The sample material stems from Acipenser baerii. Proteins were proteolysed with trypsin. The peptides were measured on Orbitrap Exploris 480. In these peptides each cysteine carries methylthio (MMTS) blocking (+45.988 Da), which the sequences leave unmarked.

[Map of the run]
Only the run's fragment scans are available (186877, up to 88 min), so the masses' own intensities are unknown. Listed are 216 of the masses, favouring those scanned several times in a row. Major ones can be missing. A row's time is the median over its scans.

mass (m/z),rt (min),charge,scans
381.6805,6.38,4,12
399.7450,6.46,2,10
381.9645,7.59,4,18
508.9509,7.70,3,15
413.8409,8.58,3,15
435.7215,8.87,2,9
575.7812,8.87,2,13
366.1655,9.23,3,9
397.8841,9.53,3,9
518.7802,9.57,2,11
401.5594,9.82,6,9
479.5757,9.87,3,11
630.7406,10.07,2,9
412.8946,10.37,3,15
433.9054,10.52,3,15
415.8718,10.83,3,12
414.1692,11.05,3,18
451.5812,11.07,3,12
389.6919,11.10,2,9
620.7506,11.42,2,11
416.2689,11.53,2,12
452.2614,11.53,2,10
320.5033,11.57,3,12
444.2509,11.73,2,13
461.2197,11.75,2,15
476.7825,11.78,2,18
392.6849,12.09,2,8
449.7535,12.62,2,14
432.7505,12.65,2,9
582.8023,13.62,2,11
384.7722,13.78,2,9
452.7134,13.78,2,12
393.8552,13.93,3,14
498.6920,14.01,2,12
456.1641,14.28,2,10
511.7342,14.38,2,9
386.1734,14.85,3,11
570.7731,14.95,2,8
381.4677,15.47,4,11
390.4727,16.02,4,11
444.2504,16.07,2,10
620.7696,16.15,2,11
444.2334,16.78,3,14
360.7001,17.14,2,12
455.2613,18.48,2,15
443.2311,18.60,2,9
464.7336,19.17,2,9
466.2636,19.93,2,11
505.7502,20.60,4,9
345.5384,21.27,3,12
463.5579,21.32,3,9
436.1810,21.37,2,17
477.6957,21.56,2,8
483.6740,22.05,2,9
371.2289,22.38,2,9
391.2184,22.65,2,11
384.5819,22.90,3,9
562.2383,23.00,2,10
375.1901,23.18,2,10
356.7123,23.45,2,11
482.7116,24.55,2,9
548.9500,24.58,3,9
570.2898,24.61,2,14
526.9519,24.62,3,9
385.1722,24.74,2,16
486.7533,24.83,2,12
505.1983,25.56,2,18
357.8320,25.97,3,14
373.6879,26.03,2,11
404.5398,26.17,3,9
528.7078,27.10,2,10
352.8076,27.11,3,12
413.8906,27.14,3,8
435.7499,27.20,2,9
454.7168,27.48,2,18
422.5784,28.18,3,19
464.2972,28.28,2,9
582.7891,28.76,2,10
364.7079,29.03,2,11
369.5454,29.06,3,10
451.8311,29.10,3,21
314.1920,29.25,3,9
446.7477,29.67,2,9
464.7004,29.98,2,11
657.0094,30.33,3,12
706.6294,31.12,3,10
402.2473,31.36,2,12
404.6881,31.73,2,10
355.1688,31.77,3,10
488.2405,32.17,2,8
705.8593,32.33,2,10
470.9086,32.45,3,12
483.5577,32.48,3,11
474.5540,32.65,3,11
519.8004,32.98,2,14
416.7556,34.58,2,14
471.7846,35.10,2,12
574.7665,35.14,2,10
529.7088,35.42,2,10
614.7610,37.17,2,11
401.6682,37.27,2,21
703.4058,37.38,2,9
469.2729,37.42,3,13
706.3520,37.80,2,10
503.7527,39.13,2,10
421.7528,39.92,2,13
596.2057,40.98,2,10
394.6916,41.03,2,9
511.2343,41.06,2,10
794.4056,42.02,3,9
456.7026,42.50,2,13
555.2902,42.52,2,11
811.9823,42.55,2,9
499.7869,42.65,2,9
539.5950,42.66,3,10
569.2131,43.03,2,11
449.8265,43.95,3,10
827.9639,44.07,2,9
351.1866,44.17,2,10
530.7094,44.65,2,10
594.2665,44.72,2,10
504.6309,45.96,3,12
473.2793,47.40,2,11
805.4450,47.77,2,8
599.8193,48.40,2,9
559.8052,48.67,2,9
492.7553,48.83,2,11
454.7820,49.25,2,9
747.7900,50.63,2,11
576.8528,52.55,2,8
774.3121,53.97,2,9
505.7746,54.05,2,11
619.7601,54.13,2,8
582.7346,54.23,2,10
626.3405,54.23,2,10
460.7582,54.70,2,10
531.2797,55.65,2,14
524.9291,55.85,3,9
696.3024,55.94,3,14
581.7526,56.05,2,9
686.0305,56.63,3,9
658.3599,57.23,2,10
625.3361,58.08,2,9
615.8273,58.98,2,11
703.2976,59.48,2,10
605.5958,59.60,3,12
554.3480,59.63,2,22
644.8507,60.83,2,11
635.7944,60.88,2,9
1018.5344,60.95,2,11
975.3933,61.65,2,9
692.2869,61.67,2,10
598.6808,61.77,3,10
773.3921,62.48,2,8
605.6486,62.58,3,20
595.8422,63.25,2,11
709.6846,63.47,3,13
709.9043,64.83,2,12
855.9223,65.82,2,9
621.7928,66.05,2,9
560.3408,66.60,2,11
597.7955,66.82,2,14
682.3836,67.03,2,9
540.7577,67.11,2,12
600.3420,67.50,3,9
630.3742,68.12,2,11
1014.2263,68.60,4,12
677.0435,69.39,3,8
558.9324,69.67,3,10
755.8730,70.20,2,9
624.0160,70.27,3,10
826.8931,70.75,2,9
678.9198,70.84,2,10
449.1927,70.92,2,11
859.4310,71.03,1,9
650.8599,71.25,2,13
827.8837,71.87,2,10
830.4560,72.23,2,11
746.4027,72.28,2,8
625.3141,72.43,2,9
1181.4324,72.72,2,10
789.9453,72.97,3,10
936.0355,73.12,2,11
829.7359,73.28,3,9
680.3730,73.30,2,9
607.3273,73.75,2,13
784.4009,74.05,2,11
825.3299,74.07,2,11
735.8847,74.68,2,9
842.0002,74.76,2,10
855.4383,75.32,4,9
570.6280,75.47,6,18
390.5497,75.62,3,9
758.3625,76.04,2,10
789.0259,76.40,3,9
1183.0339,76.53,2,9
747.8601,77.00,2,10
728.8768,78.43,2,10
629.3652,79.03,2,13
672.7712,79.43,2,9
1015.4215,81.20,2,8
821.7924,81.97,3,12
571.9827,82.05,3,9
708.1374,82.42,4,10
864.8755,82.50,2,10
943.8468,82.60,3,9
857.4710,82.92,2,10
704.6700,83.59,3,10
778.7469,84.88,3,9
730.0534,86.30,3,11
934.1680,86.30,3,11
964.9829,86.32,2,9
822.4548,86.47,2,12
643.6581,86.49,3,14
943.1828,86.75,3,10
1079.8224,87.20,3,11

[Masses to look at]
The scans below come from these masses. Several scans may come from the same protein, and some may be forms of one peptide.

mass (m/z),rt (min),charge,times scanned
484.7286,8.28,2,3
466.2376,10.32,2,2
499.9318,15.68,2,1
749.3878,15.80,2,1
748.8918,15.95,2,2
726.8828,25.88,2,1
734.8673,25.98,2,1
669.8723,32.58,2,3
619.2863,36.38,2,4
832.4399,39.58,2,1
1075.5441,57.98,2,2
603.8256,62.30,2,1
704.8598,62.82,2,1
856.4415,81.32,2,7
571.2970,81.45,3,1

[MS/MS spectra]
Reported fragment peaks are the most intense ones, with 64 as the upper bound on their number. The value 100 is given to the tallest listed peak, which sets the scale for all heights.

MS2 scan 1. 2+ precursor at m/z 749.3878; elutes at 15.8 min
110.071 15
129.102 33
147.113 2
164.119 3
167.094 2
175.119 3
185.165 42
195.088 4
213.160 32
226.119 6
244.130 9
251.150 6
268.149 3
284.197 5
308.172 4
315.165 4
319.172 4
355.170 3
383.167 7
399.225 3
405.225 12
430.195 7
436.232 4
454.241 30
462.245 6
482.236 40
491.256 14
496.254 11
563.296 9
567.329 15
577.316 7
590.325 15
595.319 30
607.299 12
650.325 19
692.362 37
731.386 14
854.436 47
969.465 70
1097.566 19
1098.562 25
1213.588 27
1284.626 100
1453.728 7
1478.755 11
Annotation: 175.119 is y1 +R; 319.172 is y3 +GS; 491.256 is y5 +TA; 590.325 is y6 +V; 854.436 is y8 +YT; 969.465 is y9 +D; 1097.566 is y10 +K; 213.160 is b2 +IV; 284.197 is b3 +A; 399.225 is b4 +D; 185.165 is a2; 315.165 is int(ADK); 430.195 is int(ADKD); 1098.562 is y10 M+1
Rank 1: IVADKDYTVTAGSR isolated at M+2 [0.90]
From: a variant or close relative of L-lactate dehydrogenase (EOD39_18180, A0A444V1K0, Acipenser ruthenus)

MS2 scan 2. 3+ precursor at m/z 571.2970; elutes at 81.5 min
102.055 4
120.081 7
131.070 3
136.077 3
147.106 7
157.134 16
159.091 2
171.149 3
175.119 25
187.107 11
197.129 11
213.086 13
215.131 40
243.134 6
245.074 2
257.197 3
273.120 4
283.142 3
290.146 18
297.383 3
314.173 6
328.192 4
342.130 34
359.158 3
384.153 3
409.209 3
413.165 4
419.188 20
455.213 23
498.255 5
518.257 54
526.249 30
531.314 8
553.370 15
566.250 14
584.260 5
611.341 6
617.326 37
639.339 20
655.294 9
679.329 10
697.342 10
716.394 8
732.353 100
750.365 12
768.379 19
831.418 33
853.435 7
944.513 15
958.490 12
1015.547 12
Annotation: 175.119 is y1 +R; 290.146 is y2 +D; 419.188 is y3 +E; 518.257 is y4 +V; 617.326 is y5 +V; 732.353 is y6 +D; 831.418 is y7 +V; 944.513 is y8 +L; 1015.547 is y9 +A; 243.134 is b2 +EL; 455.213 is b4 +PD; 584.260 is b5 +E; 697.342 is b6 +L; 768.379 is b7 +A; 273.120 is y2-NH3; 566.250 is b5-H2O; 679.329 is b6-H2O; 750.365 is b7-H2O; 102.055 is a1; 213.086 is int(PD); 314.173 is int(ELA); 342.130 is int(PDE); 526.249 is int(PDELA); 639.339 is int(PDELAL)
Rank 1: ELPDELALVDVVEDR [0.99]
From: L-lactate dehydrogenase (EOD39_18180, A0A444V1K0, Acipenser ruthenus)

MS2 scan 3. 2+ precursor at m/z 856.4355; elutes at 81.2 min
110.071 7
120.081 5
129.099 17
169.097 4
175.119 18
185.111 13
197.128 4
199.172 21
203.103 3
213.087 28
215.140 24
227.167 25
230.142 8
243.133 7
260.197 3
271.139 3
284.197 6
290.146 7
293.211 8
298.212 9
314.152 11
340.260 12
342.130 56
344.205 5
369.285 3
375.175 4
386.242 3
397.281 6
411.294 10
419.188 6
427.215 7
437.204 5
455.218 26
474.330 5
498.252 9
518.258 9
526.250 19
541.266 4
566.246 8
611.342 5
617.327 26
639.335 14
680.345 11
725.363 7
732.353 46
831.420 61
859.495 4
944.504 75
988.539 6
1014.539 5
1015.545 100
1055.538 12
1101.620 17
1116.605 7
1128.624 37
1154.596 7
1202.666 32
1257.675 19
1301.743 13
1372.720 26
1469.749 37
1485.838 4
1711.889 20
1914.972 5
The same neutral mass as scan 2, at another charge and at about the same time. The peaks in common include that scan's y2, y3, y4, y5, y6, y7, y8 and y9.
Annotation: 175.119 is y1 +R; 290.146 is y2 +D; 419.188 is y3 +E; 518.258 is y4 +V; 617.327 is y5 +V; 732.353 is y6 +D; 831.420 is y7 +V; 944.504 is y8 +L; 1015.545 is y9 +A; 1128.624 is y10 +L; 1257.675 is y11 +E; 1469.749 is y13 +PD; 243.133 is b2 +EL; 455.218 is b4 +PD; 437.204 is b4-H2O; 566.246 is b5-H2O; 215.140 is a2; 213.087 is int(PD); 284.197 is int(ALV); 298.212 is int(LAL); 342.130 is int(PDE); 397.281 is int(LALV); 526.250 is int(PDELA); 639.335 is int(PDELAL)
Rank 1: ELPDELALVDVVEDR [0.90]
From: L-lactate dehydrogenase (EOD39_18180, A0A444V1K0, Acipenser ruthenus)

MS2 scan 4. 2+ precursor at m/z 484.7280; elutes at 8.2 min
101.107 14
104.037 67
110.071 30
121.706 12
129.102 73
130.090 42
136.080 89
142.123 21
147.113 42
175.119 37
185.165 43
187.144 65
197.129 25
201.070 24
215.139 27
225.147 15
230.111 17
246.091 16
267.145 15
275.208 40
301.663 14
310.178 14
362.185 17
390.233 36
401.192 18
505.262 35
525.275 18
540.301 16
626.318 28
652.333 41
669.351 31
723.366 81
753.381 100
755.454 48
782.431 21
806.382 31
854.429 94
Annotation: 147.113 is y1 +K; 310.178 is y2 +Y; 525.275 is y4 +SQ; 626.318 is y5 +T; 723.366 is y6 +P; 362.185 is y6^2; 246.091 is b2 +MN; 129.102 is y1-H2O; 101.107 is immonium K
Rank 1: MNPTSQYK [0.99]
From: Cytochrome c oxidase subunit NDUFA4-like (Ndufa4, A0AAD8CYI2, Acipenser oxyrinchus)

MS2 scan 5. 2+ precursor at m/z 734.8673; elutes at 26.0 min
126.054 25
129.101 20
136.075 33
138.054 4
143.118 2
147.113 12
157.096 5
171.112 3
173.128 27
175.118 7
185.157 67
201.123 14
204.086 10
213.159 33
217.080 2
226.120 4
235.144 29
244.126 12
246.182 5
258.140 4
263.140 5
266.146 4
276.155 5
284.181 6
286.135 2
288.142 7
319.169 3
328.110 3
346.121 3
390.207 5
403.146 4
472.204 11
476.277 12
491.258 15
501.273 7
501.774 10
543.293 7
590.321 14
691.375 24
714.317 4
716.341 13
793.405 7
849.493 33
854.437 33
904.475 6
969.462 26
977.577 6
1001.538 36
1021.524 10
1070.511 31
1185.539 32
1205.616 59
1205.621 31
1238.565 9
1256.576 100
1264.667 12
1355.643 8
Annotation: 175.118 is y1 +R; 319.169 is y3 +GS; 390.207 is y4 +A; 491.258 is y5 +T; 590.321 is y6 +V; 691.375 is y7 +T; 854.437 is y8 +Y; 969.462 is y9 +D; 1070.511 is y10 +T; 1185.539 is y11 +D; 1256.576 is y12 +A; 1355.643 is y13 +V; 213.159 is b2 +IV; 1238.565 is y12-H2O; 143.118 is int(VA-CO); 171.112 is int(VA); 173.128 is int(TV-CO); 201.123 is int(TV); 217.080 is int(DT); 403.146 is int(ADTD); 136.075 is immonium Y
Rank 1: IVADTDYTVTAGSR [0.99]
From: L-lactate dehydrogenase (EOD39_18180, A0A444V1K0, Acipenser ruthenus)

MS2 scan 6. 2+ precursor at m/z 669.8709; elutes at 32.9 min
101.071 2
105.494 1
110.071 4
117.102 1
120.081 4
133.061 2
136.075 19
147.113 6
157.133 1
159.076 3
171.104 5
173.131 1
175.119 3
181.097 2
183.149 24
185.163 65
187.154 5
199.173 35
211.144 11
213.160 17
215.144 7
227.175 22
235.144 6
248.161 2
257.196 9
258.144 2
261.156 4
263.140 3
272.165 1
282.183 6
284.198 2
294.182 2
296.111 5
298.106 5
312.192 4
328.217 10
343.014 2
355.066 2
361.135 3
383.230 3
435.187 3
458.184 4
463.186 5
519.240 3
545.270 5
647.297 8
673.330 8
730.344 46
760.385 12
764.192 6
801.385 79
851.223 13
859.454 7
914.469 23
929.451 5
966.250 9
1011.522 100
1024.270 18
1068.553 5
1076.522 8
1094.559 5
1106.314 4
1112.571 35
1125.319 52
Annotation: 175.119 is y1 +R; 545.270 is y5; 673.330 is y7 +GA; 730.344 is y8 +G; 801.385 is y9 +A; 914.469 is y10 +I; 1011.522 is y11 +P; 1112.571 is y12 +T; 227.175 is b2 +LI; 1094.559 is y12-H2O; 159.076 is int(AS); 183.149 is int(PI-CO); 211.144 is int(PI); 282.183 is int(PIA); 294.182 is int(ITP-H2O); 312.192 is int(ITP); 383.230 is int(TPIA)
Rank 1: LITPIAGGASEGPR [0.99]
From: L-lactate dehydrogenase (EOD39_18180, A0A444V1K0, Acipenser ruthenus)

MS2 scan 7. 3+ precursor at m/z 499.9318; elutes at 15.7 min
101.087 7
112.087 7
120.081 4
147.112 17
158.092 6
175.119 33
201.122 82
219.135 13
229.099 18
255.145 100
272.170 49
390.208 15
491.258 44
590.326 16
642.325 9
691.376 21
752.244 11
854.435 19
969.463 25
Annotation: 175.119 is y1 +R; 390.208 is y4 +AGS; 491.258 is y5 +T; 590.326 is y6 +V; 691.376 is y7 +T; 854.435 is y8 +Y; 969.463 is y9 +D; 158.092 is y1-NH3; 112.087 is immonium R-NH3
Rank 1: IVADKDYTVTAGSR isolated at M+2 [0.99]
From: a variant or close relative of L-lactate dehydrogenase (EOD39_18180, A0A444V1K0, Acipenser ruthenus)

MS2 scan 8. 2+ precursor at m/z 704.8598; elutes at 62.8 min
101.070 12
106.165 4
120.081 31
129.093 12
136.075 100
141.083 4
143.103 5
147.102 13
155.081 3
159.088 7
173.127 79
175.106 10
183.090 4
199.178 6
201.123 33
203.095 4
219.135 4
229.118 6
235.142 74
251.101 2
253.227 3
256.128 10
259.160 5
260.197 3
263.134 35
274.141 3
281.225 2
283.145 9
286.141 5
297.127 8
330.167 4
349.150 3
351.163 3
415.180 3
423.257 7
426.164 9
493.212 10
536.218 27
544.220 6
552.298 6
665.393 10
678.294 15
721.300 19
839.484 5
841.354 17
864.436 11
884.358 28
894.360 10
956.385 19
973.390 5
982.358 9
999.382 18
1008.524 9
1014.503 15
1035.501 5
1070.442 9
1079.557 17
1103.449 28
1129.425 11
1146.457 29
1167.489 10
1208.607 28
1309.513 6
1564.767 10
Annotation: 260.197 is y2 +LK; 423.257 is y3 +Y; 552.298 is y4 +E; 665.393 is y5 +I; 1008.524 is y8 +DEV; 1079.557 is y9 +A; 1208.607 is y10 +E; 201.123 is b2 +TV; 330.167 is b3 +E; 173.127 is a2; 415.180 is int(VEAD); 136.075 is immonium Y
Rank 1: TVEADEVIEYLK [0.90]
From: Aminoacyl tRNA synthase complex-interacting multifunctional protein 1 (EOD39_15421, A0A444UD27, Acipenser ruthenus)

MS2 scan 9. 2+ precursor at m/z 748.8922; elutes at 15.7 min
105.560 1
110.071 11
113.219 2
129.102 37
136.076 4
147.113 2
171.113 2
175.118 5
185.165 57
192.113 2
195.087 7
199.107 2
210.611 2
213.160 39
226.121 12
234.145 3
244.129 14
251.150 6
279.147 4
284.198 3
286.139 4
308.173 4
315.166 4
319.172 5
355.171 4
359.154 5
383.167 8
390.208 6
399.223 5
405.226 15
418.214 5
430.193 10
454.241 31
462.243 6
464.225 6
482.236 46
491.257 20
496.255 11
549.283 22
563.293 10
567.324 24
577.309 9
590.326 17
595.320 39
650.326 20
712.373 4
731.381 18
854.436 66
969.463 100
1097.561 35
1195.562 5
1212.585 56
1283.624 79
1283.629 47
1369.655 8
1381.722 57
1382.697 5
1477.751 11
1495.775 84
Annotation: 175.118 is y1 +R; 319.172 is y3 +GS; 390.208 is y4 +A; 491.257 is y5 +T; 590.326 is y6 +V; 854.436 is y8 +YT; 969.463 is y9 +D; 1097.561 is y10 +K; 549.283 is y10^2; 1212.585 is y11 +D; 1283.624 is y12 +A; 1382.697 is y13 +V; 213.160 is b2 +IV; 284.198 is b3 +A; 399.223 is b4 +D; 1195.562 is y11-NH3; 185.165 is a2; 1495.775 is parent; 171.113 is int(VA); 244.129 is int(DK); 286.139 is int(VAD); 315.166 is int(ADK); 359.154 is int(DKD); 430.193 is int(ADKD); 136.076 is immonium Y
Rank 1: IVADKDYTVTAGSR isolated at M+1 [0.99]
From: a variant or close relative of L-lactate dehydrogenase (EOD39_18180, A0A444V1K0, Acipenser ruthenus)

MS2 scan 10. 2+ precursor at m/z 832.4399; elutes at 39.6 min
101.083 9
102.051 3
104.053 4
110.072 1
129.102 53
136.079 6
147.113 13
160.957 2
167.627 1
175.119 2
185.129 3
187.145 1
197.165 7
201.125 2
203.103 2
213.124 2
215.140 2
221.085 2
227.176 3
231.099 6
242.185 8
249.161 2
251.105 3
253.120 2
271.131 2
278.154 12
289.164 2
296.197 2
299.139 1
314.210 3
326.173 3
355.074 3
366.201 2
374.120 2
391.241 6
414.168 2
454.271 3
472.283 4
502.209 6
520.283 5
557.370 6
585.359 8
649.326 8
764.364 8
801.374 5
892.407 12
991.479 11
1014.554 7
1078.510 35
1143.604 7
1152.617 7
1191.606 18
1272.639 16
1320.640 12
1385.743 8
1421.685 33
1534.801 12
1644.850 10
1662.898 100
Annotation: 147.113 is y1 +K; 278.154 is y2 +M; 391.241 is y3 +L; 520.283 is y4 +E; 649.326 is y5 +E; 764.364 is y6 +D; 892.407 is y7 +Q; 991.479 is y8 +V; 1078.510 is y9 +S; 1191.606 is y10 +L; 1320.640 is y11 +E; 1421.685 is y12 +T; 242.185 is b2 +KL; 472.283 is b4 +TE; 585.359 is b5 +L; 1014.554 is b9; 1143.604 is b10 +E; 1272.639 is b11 +E; 1385.743 is b12 +L; 129.102 is y1-H2O; 454.271 is b4-H2O; 557.370 is a5; 187.145 is int(LT-CO); 201.125 is int(LS); 203.103 is int(TE-CO); 215.140 is int(LT); 231.099 is int(TE); 374.120 is int(DEE); 104.053 is immonium M
Rank 1: KLTELSVQDEELMK isolated at M+1 [0.99]
From: Mitochondrial import inner membrane translocase subunit (timm10-b, A0AAD8CFU4, Acipenser oxyrinchus)

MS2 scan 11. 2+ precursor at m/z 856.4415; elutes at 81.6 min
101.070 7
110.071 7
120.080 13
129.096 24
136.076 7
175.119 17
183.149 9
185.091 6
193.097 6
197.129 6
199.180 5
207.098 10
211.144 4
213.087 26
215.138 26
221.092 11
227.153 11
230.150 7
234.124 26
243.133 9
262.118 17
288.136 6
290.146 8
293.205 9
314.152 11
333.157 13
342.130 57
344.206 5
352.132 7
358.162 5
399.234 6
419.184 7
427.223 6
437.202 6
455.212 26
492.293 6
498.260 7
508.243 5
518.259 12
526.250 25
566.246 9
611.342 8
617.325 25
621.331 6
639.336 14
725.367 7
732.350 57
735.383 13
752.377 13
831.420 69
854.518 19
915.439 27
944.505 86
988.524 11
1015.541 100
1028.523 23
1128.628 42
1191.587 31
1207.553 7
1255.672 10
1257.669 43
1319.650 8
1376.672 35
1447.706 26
The same neutral mass as scan 2, in a different charge state and at about the same time. Recurring here: that scan's y2, y3, y4, y5, y6, y7, y8 and y9.
Annotation: 175.119 is y1 +R; 290.146 is y2 +D; 419.184 is y3 +E; 518.259 is y4 +V; 617.325 is y5 +V; 732.350 is y6 +D; 831.420 is y7 +V; 944.505 is y8 +L; 1015.541 is y9 +A; 1128.628 is y10 +L; 1257.669 is y11 +E; 735.383 is y13^2 +PD; 243.133 is b2 +EL; 455.212 is b4 +PD; 437.202 is b4-H2O; 566.246 is b5-H2O; 215.138 is a2; 183.149 is int(LP-CO); 185.091 is int(PD-CO); 211.144 is int(LP); 213.087 is int(PD); 342.130 is int(PDE); 358.162 is int(DEL); 526.250 is int(PDELA); 639.336 is int(PDELAL)
Rank 1: ELPDELALVDVVEDR [0.99]
From: L-lactate dehydrogenase (EOD39_18180, A0A444V1K0, Acipenser ruthenus)

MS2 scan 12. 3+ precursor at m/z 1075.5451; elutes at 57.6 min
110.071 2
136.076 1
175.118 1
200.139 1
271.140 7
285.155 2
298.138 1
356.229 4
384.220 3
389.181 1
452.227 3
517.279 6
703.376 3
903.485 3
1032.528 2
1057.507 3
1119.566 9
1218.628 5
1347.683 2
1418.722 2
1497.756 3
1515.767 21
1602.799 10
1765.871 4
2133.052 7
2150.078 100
Annotation: none
Rank 1: no peptide assigned

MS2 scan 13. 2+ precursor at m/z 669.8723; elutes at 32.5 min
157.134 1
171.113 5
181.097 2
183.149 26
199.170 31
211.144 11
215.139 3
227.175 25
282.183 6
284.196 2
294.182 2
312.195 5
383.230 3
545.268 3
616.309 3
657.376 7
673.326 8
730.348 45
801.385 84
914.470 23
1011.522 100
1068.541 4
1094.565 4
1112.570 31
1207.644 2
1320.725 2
The same precursor as scan 6 and at about the same time. The peaks in common include that scan's b2, y5, y7, y8, y9, y10, y11 and y12.
Annotation: 545.268 is y5; 616.309 is y6 +A; 673.326 is y7 +G; 730.348 is y8 +G; 801.385 is y9 +A; 914.470 is y10 +I; 1011.522 is y11 +P; 1112.570 is y12 +T; 227.175 is b2 +LI; 1094.565 is y12-H2O; 1207.644 is y13-H2O; 183.149 is int(PI-CO); 211.144 is int(PI); 215.139 is int(IT); 282.183 is int(PIA); 383.230 is int(TPIA)
Rank 1: LITPIAGGASEGPR [0.99]
From: L-lactate dehydrogenase (EOD39_18180, A0A444V1K0, Acipenser ruthenus)

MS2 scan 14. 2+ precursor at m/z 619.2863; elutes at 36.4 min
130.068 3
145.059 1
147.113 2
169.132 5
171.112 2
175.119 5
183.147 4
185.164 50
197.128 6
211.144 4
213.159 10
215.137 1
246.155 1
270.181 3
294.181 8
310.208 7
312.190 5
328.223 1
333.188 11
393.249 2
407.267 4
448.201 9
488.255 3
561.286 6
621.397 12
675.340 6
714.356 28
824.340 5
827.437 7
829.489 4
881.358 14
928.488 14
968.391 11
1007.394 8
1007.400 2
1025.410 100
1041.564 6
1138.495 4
Annotation: 175.119 is y1 +R; 246.155 is y2 +A; 333.188 is y3 +S; 675.340 is y6 +NLD; 824.340 is y7 +C; 881.358 is y8 +G; 968.391 is y9 +S; 1025.410 is y10 +G; 1138.495 is y11 +I; 213.159 is b2 +VI; 270.181 is b3 +G; 1007.400 is y10-H2O; 185.164 is a2; 145.059 is int(GS); 171.112 is int(IG)
Rank 1: VIGSGCNLDSAR [0.99]
From: L-lactate dehydrogenase (EOD39_18180, A0A444V1K0, Acipenser ruthenus)

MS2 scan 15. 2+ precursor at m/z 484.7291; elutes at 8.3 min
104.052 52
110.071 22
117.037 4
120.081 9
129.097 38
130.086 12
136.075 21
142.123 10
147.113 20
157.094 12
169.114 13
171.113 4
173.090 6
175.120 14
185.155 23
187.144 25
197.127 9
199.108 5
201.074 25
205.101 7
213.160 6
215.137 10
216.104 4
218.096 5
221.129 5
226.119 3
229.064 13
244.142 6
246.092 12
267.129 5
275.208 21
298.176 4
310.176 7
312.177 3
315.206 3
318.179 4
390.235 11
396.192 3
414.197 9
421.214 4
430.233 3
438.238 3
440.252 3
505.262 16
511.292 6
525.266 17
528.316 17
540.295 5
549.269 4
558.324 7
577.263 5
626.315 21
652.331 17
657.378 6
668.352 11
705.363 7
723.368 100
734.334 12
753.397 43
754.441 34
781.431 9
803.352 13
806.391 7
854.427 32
Same precursor as scan 4 and at about the same time. The peaks in common include scan 4's b2, y1, y2, y4, y5 and y6.
Annotation: 147.113 is y1 +K; 310.176 is y2 +Y; 438.238 is y3 +Q; 525.266 is y4 +S; 626.315 is y5 +T; 723.368 is y6 +P; 246.092 is b2 +MN; 130.086 is y1-NH3; 421.214 is y3-NH3; 705.363 is y6-H2O; 229.064 is b2-NH3; 218.096 is a2; 414.197 is int(PTSQ); 577.263 is int(PTSQY); 104.052 is immonium M; 136.075 is immonium Y
Rank 1: MNPTSQYK [0.99]
From: Cytochrome c oxidase subunit NDUFA4-like (Ndufa4, A0AAD8CYI2, Acipenser oxyrinchus)

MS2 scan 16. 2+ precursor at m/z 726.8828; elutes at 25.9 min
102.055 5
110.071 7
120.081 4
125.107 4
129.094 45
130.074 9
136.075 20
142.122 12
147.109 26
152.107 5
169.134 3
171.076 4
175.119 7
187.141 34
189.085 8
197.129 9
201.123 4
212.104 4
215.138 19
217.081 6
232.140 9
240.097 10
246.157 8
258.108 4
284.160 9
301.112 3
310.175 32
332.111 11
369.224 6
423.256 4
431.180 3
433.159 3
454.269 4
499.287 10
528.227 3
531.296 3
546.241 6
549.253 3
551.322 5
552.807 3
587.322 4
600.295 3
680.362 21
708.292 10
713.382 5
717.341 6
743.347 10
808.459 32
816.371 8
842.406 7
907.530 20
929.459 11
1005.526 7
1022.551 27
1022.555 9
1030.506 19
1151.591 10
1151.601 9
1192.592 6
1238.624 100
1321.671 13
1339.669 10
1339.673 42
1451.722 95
Annotation: 310.175 is y2 +YK; 423.256 is y3 +I; 551.322 is y4 +Q; 680.362 is y5 +E; 808.459 is y6 +K; 907.530 is y7 +V; 454.269 is y7^2; 1022.551 is y8 +D; 1151.591 is y9 +E; 1238.624 is y10 +S; 1339.673 is y11 +T; 215.138 is b2 +LT; 546.241 is b5 +SED; 1030.506 is b9; 1005.526 is y8-NH3; 1321.671 is y11-H2O; 197.129 is b2-H2O; 284.160 is b3-H2O; 528.227 is b5-H2O; 187.141 is a2; 171.076 is int(TS-H2O); 189.085 is int(TS); 217.081 is int(SE); 240.097 is int(EQ-H2O); 258.108 is int(EQ); 332.111 is int(SED); 431.180 is int(SEDV); 433.159 is int(TSED); 499.287 is int(KEQI); 102.055 is immonium E; 136.075 is immonium Y
Rank 1: LTSEDVKEQIYK [0.99]
From: Small ribosomal subunit protein uS15 (EOD39_6686, A0A444U9C1, Acipenser ruthenus)

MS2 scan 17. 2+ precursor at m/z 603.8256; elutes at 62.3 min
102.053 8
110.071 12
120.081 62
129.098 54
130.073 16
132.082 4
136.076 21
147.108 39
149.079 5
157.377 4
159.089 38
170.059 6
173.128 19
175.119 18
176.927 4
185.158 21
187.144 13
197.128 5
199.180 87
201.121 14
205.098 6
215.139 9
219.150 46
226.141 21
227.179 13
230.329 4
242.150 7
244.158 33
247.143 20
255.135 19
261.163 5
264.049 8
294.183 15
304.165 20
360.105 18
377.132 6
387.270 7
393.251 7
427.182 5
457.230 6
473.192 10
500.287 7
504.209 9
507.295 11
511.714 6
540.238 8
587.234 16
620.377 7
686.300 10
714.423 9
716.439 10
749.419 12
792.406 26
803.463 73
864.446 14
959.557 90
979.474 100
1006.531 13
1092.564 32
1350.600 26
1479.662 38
Annotation: 294.183 is y2 +FK; 393.251 is y3 +V; 507.295 is y4 +N; 620.377 is y5 +L; 749.419 is y6 +E; 864.446 is y7 +D; 979.474 is y8 +D; 1092.564 is y9 +L; 227.179 is b2 +LL; 457.230 is b4 +DD; 199.180 is a2; 360.105 is int(DDE); 473.192 is int(LDDE); 120.081 is immonium F
Rank 1: LLDDELNVFK isolated at M+1 [0.99]
From: Septin (SEPTIN6, A0AAD8DD53, Acipenser oxyrinchus)

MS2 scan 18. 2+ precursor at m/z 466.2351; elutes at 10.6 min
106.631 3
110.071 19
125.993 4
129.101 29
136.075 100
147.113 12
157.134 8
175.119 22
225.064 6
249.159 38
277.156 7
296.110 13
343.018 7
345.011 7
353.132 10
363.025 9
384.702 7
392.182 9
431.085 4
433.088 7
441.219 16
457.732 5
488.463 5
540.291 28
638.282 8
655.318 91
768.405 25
Annotation: 175.119 is y1 +R; 441.219 is y3 +HE; 540.291 is y4 +V; 655.318 is y5 +D; 768.405 is y6 +L; 384.702 is y6^2; 277.156 is b2 +YL; 392.182 is b3 +D; 638.282 is y5-NH3; 249.159 is a2; 110.071 is immonium H; 136.075 is immonium Y
Rank 1: YLDVHER [0.99]
From: Mitochondrial import inner membrane translocase subunit (timm10-b, A0AAD8CFU4, Acipenser oxyrinchus)

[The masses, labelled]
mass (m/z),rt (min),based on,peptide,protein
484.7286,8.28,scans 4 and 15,MNPTSQYK,Ndufa4
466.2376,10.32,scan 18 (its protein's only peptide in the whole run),YLDVHER,timm10-b (rests on one peptide)
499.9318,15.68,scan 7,IVADKDYTVTAGSR isolated at M+2,a variant or close relative of L-lactate dehydrogenase (A0A444V1K0)
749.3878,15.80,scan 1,IVADKDYTVTAGSR isolated at M+2,a variant or close relative of L-lactate dehydrogenase (A0A444V1K0)
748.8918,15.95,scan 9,IVADKDYTVTAGSR isolated at M+1,a variant or close relative of L-lactate dehydrogenase (A0A444V1K0)
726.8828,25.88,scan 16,LTSEDVKEQIYK,Small ribosomal subunit protein uS15 (A0A444U9C1)
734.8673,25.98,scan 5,IVADTDYTVTAGSR,L-lactate dehydrogenase (A0A444V1K0)
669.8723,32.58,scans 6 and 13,LITPIAGGASEGPR,L-lactate dehydrogenase (A0A444V1K0)
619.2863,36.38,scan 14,VIGSGCNLDSAR,L-lactate dehydrogenase (A0A444V1K0)
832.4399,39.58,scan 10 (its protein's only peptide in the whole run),KLTELSVQDEELMK isolated at M+1,timm10-b (rests on one peptide)
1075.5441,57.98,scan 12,no label,-
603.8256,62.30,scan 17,LLDDELNVFK isolated at M+1,SEPTIN6
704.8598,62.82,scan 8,TVEADEVIEYLK,Aminoacyl tRNA synthase complex-interacting multifunctional protein 1 (A0A444UD27)
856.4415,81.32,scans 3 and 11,ELPDELALVDVVEDR,L-lactate dehydrogenase (A0A444V1K0)
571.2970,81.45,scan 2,ELPDELALVDVVEDR,L-lactate dehydrogenase (A0A444V1K0)

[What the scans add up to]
- Scans 1, 2, 3, 5, 6, 7, 9, 11, 13 and 14: 5 peptides of L-lactate dehydrogenase (EOD39_18180, A0A444V1K0, Acipenser ruthenus) or of its close relatives.
- Scans 10 and 18: 2 peptides of Mitochondrial import inner membrane translocase subunit (timm10-b, A0AAD8CFU4, Acipenser oxyrinchus). These scans cover residues 58-64 and 68-81 of its 91 residues.